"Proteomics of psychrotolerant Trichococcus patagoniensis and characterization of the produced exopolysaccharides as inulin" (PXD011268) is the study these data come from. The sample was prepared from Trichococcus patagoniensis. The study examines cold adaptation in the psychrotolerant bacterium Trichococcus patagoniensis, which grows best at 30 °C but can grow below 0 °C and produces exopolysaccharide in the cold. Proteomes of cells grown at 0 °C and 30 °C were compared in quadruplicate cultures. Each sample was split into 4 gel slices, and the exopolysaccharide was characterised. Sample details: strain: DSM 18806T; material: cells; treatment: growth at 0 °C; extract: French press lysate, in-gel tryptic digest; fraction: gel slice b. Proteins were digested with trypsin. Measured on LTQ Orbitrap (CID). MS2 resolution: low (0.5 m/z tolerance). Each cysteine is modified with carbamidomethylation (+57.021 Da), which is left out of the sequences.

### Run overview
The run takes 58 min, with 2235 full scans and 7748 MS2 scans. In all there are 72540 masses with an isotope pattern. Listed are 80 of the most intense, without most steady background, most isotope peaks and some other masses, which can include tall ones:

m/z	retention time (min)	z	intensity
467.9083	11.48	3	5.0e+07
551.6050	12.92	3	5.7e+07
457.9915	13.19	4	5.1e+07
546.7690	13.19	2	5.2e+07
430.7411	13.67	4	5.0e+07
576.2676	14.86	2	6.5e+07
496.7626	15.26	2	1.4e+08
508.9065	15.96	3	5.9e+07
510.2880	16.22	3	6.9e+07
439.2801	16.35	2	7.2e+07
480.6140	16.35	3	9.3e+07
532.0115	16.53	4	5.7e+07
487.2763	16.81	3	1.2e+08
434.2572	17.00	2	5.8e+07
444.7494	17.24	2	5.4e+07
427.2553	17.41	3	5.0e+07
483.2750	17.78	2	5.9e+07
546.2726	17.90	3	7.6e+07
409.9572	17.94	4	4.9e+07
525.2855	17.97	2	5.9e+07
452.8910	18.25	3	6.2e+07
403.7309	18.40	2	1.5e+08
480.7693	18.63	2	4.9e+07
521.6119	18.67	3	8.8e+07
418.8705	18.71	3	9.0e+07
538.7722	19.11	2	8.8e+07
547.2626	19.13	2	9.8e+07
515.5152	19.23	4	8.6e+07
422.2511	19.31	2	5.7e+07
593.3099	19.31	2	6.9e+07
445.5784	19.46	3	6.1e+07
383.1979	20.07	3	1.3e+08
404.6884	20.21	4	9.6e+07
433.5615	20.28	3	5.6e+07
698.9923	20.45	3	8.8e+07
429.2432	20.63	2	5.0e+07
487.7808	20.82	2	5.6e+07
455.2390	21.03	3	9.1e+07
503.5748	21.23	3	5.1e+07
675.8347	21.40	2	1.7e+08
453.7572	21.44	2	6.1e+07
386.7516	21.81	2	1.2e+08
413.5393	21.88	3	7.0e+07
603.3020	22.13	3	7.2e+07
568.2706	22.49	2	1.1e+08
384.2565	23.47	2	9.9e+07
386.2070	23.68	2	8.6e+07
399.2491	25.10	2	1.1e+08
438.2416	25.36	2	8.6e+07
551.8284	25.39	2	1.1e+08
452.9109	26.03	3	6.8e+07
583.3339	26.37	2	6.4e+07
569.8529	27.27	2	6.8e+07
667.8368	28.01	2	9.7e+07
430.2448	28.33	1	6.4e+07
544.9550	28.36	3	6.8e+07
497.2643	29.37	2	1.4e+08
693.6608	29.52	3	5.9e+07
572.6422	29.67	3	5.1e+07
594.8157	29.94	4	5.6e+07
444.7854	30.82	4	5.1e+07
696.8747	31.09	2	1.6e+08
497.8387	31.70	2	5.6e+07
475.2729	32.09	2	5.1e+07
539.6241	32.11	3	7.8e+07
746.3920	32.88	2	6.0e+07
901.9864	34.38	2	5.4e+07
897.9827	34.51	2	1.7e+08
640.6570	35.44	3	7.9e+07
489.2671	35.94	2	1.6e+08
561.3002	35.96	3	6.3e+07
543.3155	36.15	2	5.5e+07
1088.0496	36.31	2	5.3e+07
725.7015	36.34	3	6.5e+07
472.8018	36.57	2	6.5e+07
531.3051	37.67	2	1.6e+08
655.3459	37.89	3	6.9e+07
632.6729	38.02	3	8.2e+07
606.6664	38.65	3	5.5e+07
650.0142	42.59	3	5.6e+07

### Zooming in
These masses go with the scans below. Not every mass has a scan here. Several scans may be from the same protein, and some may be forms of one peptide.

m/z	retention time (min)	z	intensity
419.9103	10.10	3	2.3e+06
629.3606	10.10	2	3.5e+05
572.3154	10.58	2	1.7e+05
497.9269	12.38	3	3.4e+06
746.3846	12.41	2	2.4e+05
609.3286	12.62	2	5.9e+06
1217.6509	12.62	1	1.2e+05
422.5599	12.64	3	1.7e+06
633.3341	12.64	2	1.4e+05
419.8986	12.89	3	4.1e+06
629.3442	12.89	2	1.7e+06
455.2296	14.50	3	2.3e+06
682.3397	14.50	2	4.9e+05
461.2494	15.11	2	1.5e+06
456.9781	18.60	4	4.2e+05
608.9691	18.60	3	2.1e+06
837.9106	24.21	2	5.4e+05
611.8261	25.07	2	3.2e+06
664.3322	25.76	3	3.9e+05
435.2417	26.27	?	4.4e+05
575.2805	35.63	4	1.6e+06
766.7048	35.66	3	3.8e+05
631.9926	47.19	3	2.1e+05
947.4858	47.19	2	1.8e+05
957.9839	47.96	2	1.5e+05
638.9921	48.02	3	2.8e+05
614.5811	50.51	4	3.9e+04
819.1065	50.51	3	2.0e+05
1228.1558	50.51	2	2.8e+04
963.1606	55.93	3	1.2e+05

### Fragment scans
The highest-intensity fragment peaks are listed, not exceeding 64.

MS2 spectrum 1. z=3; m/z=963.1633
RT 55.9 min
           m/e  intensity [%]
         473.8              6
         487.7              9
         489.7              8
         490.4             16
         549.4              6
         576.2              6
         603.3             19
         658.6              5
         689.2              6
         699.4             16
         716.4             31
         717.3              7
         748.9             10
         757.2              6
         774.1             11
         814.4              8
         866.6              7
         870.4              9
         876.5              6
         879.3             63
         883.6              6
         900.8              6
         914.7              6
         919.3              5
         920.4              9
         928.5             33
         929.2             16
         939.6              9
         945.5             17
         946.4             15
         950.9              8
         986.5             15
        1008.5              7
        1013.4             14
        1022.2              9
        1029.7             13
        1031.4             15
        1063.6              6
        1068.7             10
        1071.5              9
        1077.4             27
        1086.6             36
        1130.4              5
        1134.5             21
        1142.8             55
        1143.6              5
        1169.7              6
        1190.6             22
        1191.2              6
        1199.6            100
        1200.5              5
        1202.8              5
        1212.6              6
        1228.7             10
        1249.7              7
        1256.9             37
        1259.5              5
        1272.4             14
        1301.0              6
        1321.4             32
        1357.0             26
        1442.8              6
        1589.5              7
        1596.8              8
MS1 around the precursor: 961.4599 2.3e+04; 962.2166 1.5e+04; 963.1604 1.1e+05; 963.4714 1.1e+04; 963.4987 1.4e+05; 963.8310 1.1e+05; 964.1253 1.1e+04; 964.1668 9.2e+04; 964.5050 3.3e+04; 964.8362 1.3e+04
Best match: NQM[Oxidation]VQRPLNFAVVDEVDSILIDEAR
Certainty: confident
Ion assignments: 490.4 (y4) | 603.3 (y5) | 716.4 (y6) | 1031.4 (y9) | 1259.5 (y11) | 1249.7 (y22^2) | 870.4 (b7) | 549.4 (b9^2) | 658.6 (b11^2) | 879.3 (b15^2) | 929.2 (b16^2) | 986.5 (b17^2) | 1086.6 (b19^2) | 1142.8 (b20^2) | 1199.6 (b21^2) | 1256.9 (b22^2) | 1321.4 (b23^2) | 1013.4 (y9-18) | 1190.6 (b21-18^2) | 920.4 (b16-17^2 or b16-18^2) | 1134.5 (b20-18^2 or b20-17^2) | 717.3 (y6+i)

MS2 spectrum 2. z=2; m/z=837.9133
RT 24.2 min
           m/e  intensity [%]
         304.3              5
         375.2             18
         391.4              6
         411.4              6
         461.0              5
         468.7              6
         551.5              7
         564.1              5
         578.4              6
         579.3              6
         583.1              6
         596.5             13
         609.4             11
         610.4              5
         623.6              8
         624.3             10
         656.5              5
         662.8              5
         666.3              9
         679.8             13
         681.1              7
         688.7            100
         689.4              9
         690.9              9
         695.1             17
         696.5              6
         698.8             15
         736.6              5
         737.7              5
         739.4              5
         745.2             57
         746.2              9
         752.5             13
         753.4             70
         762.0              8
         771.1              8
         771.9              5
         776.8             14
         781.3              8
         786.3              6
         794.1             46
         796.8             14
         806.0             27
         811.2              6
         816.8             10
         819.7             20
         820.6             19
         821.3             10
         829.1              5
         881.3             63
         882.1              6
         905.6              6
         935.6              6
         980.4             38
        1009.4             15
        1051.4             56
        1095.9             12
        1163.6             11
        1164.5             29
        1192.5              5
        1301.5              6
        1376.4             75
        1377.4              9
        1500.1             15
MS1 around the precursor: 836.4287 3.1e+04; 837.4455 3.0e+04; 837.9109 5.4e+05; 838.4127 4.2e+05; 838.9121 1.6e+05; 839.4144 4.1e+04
Best match: GQLPDIAVQSSQM[Oxidation]ER
Certainty: confident
Ion assignments: 666.3 (y5) | 753.4 (y6) | 881.3 (y7) | 980.4 (y8) | 1051.4 (y9) | 1164.5 (y10) | 1376.4 (y12) | 688.7 (y12^2) | 745.2 (y13^2) | 624.3 (b6) | 695.1 (b7) | 794.1 (b8) | 1009.4 (b10) | 679.8 (y12-18^2) | 829.1 (p-18^2) | 1377.4 (y12+i)

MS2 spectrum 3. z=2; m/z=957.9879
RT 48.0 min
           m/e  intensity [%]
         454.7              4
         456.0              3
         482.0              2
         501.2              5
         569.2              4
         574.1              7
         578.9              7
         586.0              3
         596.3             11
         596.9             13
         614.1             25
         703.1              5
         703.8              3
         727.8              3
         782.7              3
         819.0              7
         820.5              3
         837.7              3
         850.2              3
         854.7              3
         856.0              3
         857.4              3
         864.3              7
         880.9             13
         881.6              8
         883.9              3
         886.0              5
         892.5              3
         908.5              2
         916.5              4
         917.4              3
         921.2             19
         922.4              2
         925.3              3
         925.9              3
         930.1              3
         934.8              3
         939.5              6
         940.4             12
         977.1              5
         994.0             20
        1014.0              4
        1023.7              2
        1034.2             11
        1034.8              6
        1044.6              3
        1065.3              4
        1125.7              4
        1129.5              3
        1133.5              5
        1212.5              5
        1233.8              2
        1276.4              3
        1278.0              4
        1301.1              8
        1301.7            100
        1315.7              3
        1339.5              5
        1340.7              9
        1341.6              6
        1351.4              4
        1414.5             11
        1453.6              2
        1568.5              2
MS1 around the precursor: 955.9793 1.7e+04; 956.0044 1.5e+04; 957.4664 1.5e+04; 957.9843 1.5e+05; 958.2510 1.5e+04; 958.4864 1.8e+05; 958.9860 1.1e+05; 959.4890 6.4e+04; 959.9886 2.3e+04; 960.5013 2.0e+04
Best match: AADNEIPAVIAFELNDGR
Certainty: confident
Ion assignments: 574.1 (y5) | 703.1 (y6) | 850.2 (y7) | 921.2 (y8) | 1034.2 (y9) | 1133.5 (y10) | 1301.7 (y12) | 1414.5 (y13) | 501.2 (b5) | 614.1 (b6) | 881.6 (b9) | 1065.3 (b11) | 1212.5 (b12) | 596.3 (b6-18) | 596.9 (b6-17) | 864.3 (b9-17) | 586.0 (a6)

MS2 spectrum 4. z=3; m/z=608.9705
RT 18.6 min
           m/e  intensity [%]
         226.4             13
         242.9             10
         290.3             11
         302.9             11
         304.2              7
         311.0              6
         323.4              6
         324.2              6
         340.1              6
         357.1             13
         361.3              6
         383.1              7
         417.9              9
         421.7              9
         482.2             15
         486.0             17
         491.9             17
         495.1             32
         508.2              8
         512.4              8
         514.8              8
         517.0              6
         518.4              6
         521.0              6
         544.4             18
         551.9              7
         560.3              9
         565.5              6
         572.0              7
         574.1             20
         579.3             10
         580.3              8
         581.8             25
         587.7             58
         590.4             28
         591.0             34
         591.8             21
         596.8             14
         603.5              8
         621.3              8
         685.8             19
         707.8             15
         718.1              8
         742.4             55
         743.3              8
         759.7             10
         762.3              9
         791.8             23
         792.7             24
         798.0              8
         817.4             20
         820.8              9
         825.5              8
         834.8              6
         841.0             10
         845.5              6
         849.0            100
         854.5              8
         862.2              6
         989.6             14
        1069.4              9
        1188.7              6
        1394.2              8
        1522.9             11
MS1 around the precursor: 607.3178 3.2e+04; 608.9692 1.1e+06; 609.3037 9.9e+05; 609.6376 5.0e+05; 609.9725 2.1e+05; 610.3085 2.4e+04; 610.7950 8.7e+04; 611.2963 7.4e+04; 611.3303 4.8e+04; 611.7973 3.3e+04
Best match: KNVLEYDEVM[Oxidation]REQR
Certainty: confident
Ion assignments: 417.9 (y6^2) | 482.2 (y7^2) | 621.3 (y9^2) | 685.8 (y10^2) | 742.4 (y11^2) | 791.8 (y12^2) | 849.0 (y13^2) | 862.2 (b7) | 1522.9 (b12) | 762.3 (b12^2) | 324.2 (b3-18) | 845.5 (b7-17)

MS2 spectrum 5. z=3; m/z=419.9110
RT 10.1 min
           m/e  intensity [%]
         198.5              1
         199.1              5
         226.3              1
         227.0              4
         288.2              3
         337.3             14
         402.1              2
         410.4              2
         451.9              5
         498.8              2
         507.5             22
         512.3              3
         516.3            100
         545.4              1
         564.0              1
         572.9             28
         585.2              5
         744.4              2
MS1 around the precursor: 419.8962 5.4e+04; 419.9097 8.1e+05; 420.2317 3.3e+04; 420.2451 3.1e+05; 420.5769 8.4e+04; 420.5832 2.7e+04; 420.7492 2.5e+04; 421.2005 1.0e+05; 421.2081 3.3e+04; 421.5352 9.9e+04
Best match: LIENDKKELR
Certainty: confident
Ion assignments: 288.2 (y2) | 337.3 (y5^2) | 451.9 (y7^2) | 516.3 (y8^2) | 572.9 (y9^2) | 227.0 (b2) | 585.2 (b5) | 507.5 (y8-18^2) | 199.1 (a2)

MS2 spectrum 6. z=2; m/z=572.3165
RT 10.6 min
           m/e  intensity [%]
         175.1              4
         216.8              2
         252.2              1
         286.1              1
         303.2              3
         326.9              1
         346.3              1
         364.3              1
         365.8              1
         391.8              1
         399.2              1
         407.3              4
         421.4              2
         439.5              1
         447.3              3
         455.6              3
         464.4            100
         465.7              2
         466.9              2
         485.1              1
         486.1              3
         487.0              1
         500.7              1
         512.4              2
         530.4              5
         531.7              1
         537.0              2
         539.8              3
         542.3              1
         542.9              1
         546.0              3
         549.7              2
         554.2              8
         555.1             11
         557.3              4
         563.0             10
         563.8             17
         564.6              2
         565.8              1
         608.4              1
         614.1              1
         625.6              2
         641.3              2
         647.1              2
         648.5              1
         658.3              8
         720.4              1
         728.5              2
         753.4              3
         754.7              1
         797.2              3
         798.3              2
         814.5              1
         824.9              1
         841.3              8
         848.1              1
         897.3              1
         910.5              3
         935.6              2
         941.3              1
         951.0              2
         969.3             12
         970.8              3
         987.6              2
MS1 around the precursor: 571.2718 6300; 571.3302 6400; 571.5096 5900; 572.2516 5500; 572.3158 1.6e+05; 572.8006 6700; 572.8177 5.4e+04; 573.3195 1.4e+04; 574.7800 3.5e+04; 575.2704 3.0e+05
Best match: SEIRQNLQR
Certainty: confident
Ion assignments: 175.1 (y1) | 303.2 (y2) | 530.4 (y4) | 658.3 (y5) | 464.4 (y7^2) | 486.1 (b4) | 728.5 (b6) | 841.3 (b7) | 969.3 (b8) | 641.3 (y5-17) | 910.5 (y7-17) | 563.0 (p-18^2)

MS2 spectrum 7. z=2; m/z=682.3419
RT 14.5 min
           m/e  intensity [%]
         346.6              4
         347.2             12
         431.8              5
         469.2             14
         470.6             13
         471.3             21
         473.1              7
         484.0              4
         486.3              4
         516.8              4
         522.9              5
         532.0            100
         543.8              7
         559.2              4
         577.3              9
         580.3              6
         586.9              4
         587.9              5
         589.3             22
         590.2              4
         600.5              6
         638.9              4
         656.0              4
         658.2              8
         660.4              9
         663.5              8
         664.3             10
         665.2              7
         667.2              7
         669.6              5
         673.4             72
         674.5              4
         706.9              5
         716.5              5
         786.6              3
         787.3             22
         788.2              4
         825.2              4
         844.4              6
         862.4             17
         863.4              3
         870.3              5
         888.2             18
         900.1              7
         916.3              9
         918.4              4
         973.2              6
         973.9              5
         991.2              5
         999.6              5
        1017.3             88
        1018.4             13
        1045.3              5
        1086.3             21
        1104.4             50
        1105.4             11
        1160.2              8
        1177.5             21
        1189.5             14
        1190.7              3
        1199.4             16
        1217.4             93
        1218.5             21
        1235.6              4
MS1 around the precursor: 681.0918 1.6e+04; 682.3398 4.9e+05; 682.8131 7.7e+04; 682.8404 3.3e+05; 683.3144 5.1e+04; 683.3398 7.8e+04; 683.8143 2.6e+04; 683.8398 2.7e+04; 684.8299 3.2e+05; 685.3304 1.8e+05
Best match: SVDAERETESLK
Certainty: confident
Ion assignments: 347.2 (y3) | 577.3 (y5) | 862.4 (y7) | 431.8 (y7^2) | 532.0 (y9^2) | 1177.5 (y10) | 589.3 (y10^2) | 638.9 (y11^2) | 658.2 (b6) | 787.3 (b7) | 888.2 (b8) | 1017.3 (b9) | 1104.4 (b10) | 1217.4 (b11) | 559.2 (y5-18) | 844.4 (y7-18) | 484.0 (b5-18) | 870.3 (b8-18) | 1086.3 (b10-18) | 1199.4 (b11-18) | 1189.5 (a11) | 673.4 (p-18^2) | 788.2 (b7+i) | 863.4 (y7+i) | 1018.4 (b9+i) | 1105.4 (b10+i) | 1218.5 (b11+i)

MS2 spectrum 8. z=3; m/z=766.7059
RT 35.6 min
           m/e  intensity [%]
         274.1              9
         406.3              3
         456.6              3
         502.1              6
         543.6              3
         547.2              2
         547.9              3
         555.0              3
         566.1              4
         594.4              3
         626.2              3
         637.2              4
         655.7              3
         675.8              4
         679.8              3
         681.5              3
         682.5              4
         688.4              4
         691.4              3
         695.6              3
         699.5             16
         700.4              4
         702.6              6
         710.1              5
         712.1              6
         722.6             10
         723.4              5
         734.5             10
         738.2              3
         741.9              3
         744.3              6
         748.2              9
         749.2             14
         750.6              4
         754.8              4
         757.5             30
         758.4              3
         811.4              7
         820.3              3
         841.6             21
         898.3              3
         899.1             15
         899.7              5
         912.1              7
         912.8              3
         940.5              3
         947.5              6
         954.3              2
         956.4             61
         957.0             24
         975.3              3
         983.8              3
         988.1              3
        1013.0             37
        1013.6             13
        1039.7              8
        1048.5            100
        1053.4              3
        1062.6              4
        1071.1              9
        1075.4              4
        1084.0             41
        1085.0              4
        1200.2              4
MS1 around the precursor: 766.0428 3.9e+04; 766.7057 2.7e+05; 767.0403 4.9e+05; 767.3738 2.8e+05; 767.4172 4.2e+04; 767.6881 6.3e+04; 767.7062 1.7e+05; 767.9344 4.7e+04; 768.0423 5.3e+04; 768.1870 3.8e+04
Best match: MAALDDEELRELTESYKER
Certainty: confident
Ion assignments: 811.4 (y6) | 841.6 (y13^2) | 899.1 (y14^2) | 956.4 (y15^2) | 1013.0 (y16^2) | 1048.5 (y17^2) | 699.5 (y17^3) | 1084.0 (y18^2) | 274.1 (b3) | 502.1 (b5) | 744.3 (b13^2) | 1062.6 (b18^2)

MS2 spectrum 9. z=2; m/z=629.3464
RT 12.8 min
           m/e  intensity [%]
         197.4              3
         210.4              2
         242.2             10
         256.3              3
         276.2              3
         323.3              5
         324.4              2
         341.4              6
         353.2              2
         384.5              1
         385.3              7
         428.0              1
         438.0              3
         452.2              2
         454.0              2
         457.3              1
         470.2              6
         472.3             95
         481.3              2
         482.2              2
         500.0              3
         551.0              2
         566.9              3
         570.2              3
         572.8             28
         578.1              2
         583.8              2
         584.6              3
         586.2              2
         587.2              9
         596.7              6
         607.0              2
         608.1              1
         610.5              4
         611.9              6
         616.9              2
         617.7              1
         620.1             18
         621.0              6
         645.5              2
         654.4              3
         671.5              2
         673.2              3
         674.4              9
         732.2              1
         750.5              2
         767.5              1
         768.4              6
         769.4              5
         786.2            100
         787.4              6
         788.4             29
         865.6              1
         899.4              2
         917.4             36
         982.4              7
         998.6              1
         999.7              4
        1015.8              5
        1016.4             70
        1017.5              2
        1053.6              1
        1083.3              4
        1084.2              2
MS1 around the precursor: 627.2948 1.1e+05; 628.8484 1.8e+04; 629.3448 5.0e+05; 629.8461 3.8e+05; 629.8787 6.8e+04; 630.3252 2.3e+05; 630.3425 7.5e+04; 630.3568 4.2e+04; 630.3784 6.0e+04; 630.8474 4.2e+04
Best match: IKVENSDPVTR
Certainty: confident
Ion assignments: 276.2 (y2) | 472.3 (y4) | 587.2 (y5) | 674.4 (y6) | 788.4 (y7) | 917.4 (y8) | 1016.4 (y9) | 572.8 (y10^2) | 242.2 (b2) | 470.2 (b4) | 786.2 (b7) | 982.4 (b9) | 570.2 (y5-17) | 899.4 (y8-18) | 323.3 (b3-18) | 452.2 (b4-18) | 654.4 (b6-17) | 768.4 (b7-18) | 620.1 (p-18^2) | 787.4 (b7+i) | 1017.5 (y9+i)

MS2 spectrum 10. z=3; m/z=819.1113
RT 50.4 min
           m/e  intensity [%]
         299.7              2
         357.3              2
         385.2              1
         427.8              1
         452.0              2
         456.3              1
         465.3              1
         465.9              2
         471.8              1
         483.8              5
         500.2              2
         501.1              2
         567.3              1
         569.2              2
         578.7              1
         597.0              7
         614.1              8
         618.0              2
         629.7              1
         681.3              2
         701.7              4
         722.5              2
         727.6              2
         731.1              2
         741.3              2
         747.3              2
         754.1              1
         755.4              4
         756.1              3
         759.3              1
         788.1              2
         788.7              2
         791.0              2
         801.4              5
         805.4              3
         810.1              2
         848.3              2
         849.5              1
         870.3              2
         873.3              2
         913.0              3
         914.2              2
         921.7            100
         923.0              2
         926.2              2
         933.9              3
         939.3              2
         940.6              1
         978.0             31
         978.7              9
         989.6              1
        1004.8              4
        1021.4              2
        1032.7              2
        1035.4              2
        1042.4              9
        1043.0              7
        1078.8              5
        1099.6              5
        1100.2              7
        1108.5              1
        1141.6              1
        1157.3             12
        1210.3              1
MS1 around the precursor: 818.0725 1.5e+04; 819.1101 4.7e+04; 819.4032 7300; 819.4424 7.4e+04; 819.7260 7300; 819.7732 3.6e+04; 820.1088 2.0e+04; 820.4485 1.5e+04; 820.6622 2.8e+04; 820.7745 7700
Best match: AADNEIPAVIAFELNDGRIITGR
Certainty: fairly confident
Ion assignments: 921.7 (y17^2) | 978.0 (y18^2) | 1042.4 (y19^2) | 1099.6 (y20^2) | 1157.3 (y21^2) | 722.5 (y13-18^2)

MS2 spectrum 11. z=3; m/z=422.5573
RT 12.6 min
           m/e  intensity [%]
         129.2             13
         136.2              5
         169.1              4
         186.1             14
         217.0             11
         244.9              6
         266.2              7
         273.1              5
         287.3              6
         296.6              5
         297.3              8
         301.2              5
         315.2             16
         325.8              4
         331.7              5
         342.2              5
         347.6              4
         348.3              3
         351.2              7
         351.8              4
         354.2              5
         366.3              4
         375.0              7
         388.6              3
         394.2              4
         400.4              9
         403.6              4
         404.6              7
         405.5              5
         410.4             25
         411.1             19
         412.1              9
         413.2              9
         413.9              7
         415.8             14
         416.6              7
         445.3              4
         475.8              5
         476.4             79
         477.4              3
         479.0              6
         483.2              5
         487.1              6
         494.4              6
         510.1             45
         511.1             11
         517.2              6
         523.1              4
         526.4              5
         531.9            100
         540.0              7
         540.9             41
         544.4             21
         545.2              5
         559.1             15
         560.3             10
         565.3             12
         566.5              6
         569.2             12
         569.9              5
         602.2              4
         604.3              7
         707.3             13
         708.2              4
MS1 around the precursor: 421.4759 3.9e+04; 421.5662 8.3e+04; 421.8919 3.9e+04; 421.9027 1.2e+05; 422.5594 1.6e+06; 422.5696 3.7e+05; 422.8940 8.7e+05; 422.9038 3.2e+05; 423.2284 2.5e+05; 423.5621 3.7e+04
Best match: GKEPFYSRPGK
Certainty: fairly confident
Ion assignments: 301.2 (y3) | 544.4 (y5) | 707.3 (y6) | 476.4 (y8^2) | 540.9 (y9^2) | 186.1 (b2) | 315.2 (b3) | 559.1 (b5) | 531.9 (b9^2) | 129.2 (y1-18) | 545.2 (y5+i) | 708.2 (y6+i)

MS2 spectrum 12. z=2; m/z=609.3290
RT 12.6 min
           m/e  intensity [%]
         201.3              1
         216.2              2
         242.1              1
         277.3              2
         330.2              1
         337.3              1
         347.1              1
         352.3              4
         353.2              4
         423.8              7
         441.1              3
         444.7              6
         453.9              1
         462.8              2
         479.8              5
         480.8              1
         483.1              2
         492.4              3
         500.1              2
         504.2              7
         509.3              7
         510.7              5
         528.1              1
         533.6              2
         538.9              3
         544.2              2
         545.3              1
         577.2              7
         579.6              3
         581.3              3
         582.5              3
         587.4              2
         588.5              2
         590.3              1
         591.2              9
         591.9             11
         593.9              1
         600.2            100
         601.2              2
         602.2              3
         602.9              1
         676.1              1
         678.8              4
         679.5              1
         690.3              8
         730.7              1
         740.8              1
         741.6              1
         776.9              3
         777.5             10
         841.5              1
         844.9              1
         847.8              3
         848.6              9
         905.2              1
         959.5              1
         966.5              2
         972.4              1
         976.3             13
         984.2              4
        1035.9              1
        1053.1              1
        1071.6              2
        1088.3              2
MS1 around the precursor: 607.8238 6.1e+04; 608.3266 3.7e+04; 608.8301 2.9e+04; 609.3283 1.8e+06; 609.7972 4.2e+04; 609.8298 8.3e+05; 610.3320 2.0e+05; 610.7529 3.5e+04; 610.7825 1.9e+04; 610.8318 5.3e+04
Best match: QIQASSVNGSVK
Certainty: confident
Ion assignments: 504.2 (y5) | 690.3 (y7) | 777.5 (y8) | 848.6 (y9) | 976.3 (y10) | 441.1 (b4) | 600.2 (p-18^2)

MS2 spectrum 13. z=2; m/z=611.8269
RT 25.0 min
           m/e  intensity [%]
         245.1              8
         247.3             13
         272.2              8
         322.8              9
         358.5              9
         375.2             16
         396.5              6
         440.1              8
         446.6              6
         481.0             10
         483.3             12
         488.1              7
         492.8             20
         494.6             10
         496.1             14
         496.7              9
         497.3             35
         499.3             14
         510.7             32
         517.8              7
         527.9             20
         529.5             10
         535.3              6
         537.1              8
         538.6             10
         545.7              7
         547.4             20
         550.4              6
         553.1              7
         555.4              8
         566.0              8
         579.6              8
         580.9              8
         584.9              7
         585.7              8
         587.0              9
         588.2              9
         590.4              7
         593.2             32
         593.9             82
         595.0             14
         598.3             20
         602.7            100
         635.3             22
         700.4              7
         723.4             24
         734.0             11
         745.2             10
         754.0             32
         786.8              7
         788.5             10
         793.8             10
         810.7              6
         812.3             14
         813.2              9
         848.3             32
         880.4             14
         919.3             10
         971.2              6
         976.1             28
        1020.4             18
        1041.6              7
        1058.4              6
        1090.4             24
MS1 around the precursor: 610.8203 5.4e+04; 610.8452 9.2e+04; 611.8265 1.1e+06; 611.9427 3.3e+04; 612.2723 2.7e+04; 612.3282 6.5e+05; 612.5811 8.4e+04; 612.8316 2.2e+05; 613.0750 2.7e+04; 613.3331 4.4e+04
Best match: TTTGNIFLKNN
Certainty: confident
Ion assignments: 375.2 (y3) | 488.1 (y4) | 635.3 (y5) | 919.3 (y8) | 1020.4 (y9) | 510.7 (y9^2) | 848.3 (b8) | 1090.4 (b10) | 602.7 (p-18^2)

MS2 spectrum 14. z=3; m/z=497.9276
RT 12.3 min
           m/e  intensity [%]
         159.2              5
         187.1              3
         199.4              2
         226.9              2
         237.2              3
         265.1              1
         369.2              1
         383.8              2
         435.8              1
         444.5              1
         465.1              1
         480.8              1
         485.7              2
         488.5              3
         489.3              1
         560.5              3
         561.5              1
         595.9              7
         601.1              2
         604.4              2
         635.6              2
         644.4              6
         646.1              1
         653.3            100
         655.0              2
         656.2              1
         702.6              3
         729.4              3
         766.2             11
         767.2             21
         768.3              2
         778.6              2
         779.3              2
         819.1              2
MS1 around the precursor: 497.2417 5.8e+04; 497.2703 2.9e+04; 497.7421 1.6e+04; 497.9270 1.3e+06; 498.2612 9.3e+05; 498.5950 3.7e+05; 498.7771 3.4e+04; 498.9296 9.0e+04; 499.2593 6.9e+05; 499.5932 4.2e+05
Best match: SVDAERETESLKK
Certainty: fairly confident
Ion assignments: 560.5 (y9^2) | 595.9 (y10^2) | 653.3 (y11^2) | 187.1 (b2) | 644.4 (y11-18^2) | 159.2 (a2)

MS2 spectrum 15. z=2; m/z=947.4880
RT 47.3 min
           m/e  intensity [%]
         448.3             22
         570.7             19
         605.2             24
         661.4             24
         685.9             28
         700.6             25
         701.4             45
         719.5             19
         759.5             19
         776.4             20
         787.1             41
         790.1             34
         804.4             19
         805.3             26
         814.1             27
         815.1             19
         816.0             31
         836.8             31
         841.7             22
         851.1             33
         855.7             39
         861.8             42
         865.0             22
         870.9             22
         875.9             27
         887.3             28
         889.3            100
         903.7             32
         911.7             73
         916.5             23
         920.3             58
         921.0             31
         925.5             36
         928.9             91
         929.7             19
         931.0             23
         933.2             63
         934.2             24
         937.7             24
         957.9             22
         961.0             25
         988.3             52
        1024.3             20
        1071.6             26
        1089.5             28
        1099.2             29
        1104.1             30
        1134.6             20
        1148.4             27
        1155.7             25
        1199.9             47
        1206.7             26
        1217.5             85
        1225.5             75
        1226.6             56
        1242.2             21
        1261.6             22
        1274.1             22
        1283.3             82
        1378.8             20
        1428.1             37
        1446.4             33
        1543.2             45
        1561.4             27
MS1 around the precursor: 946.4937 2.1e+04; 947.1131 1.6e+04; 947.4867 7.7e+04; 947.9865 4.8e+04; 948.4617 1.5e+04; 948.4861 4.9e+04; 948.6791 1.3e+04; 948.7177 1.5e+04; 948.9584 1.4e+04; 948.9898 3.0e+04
Best match: FLTDTVQTVVENVDWK
Certainty: confident
Ion assignments: 790.1 (y6) | 889.3 (y7) | 988.3 (y8) | 1089.5 (y9) | 1217.5 (y10) | 805.3 (b7)

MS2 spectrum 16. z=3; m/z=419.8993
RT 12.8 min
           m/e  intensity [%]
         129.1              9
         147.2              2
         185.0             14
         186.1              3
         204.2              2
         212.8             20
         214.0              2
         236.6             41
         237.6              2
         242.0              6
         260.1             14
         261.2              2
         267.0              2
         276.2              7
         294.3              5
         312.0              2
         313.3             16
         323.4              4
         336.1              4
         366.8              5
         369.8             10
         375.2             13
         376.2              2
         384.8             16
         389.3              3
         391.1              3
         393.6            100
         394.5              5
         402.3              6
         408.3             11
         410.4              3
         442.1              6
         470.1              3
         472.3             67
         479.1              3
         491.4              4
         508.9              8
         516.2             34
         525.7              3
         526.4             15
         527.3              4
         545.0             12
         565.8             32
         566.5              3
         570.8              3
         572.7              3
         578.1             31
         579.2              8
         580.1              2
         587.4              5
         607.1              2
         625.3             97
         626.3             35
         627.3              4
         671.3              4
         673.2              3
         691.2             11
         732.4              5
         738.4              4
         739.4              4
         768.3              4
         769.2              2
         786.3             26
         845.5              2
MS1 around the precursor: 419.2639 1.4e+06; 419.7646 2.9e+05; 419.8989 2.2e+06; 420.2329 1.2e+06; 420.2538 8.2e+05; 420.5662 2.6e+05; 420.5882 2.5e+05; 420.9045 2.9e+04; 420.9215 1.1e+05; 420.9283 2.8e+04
The same neutral mass as scan 9, at another charge and at about the same time. Shared peaks include that scan's b7, y2, y4 and y5.
Best match: IKVENSDPVTR
Certainty: confident
Ion assignments: 276.2 (y2) | 375.2 (y3) | 472.3 (y4) | 236.6 (y4^2) | 587.4 (y5) | 294.3 (y5^2) | 508.9 (y9^2) | 671.3 (b6) | 786.3 (b7) | 393.6 (b7^2) | 384.8 (b7-18^2) | 313.3 (a3) | 376.2 (y3+i)

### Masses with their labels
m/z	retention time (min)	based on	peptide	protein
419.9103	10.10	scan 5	LIENDKKELR	secA
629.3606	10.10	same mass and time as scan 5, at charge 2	LIENDKKELR	secA
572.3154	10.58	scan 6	SEIRQNLQR	secA
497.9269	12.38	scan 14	SVDAERETESLKK	rnr
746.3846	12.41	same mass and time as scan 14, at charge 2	SVDAERETESLKK	rnr
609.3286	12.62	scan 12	QIQASSVNGSVK	DUF4097 and DUF4098 domain-containing protein YvlB (A0A2T5IMF2)
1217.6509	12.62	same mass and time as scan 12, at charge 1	QIQASSVNGSVK	DUF4097 and DUF4098 domain-containing protein YvlB (A0A2T5IMF2)
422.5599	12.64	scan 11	GKEPFYSRPGK	rnr
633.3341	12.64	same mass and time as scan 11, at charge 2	GKEPFYSRPGK	rnr
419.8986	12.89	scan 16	IKVENSDPVTR	rnr
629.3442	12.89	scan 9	IKVENSDPVTR	rnr
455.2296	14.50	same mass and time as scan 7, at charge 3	SVDAERETESLK	rnr
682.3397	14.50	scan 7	SVDAERETESLK	rnr
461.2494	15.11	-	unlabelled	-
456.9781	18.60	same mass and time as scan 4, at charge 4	KNVLEYDEVM[Oxidation]REQR	secA
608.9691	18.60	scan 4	KNVLEYDEVM[Oxidation]REQR	secA
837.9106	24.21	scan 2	GQLPDIAVQSSQM[Oxidation]ER	rnr
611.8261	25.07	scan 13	TTTGNIFLKNN	DUF4097 and DUF4098 domain-containing protein YvlB (A0A2T5IMF2)
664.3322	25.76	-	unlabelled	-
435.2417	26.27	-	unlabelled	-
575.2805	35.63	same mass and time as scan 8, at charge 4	MAALDDEELRELTESYKER	secA
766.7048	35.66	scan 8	MAALDDEELRELTESYKER	secA
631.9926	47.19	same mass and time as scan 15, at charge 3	FLTDTVQTVVENVDWK	DUF4097 and DUF4098 domain-containing protein YvlB (A0A2T5IMF2)
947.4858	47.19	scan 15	FLTDTVQTVVENVDWK	DUF4097 and DUF4098 domain-containing protein YvlB (A0A2T5IMF2)
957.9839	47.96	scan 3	AADNEIPAVIAFELNDGR	Uncharacterized protein (UPF0371 family) (A0A2T5I9Z1)
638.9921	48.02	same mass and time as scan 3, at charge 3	AADNEIPAVIAFELNDGR	Uncharacterized protein (UPF0371 family) (A0A2T5I9Z1)
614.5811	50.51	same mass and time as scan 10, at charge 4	AADNEIPAVIAFELNDGRIITGR	Uncharacterized protein (UPF0371 family) (A0A2T5I9Z1)
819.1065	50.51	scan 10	AADNEIPAVIAFELNDGRIITGR	Uncharacterized protein (UPF0371 family) (A0A2T5I9Z1)
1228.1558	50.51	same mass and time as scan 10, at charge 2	AADNEIPAVIAFELNDGRIITGR	Uncharacterized protein (UPF0371 family) (A0A2T5I9Z1)
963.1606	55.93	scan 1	NQM[Oxidation]VQRPLNFAVVDEVDSILIDEAR	secA

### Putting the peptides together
- Scans 1, 4, 5, 6 and 8: 5 peptides of Protein translocase subunit SecA (secA, A0A2T5IMH3). These scans cover residues 8-17, 33-51, 194-218, 597-610 and 780-788 of its 849 residues.
- Scans 2, 7, 9, 11, 14 and 16: 5 peptides of Ribonuclease R (rnr, A0A2T5IN73). These scans cover residues 603-617, 619-631, 703-713 and 766-776 of its 788 residues.
- Scans 3 and 10: 2 peptides of Uncharacterized protein (UPF0371 family) (C8U37_1271, A0A2T5I9Z1). These scans cover residues 359-381 of its 502 residues.
- Scans 12, 13 and 15: 3 peptides of DUF4097 and DUF4098 domain-containing protein YvlB (C8U37_106140, A0A2T5IMF2). These scans cover residues 206-221, 424-435 and 493-503 of its 503 residues.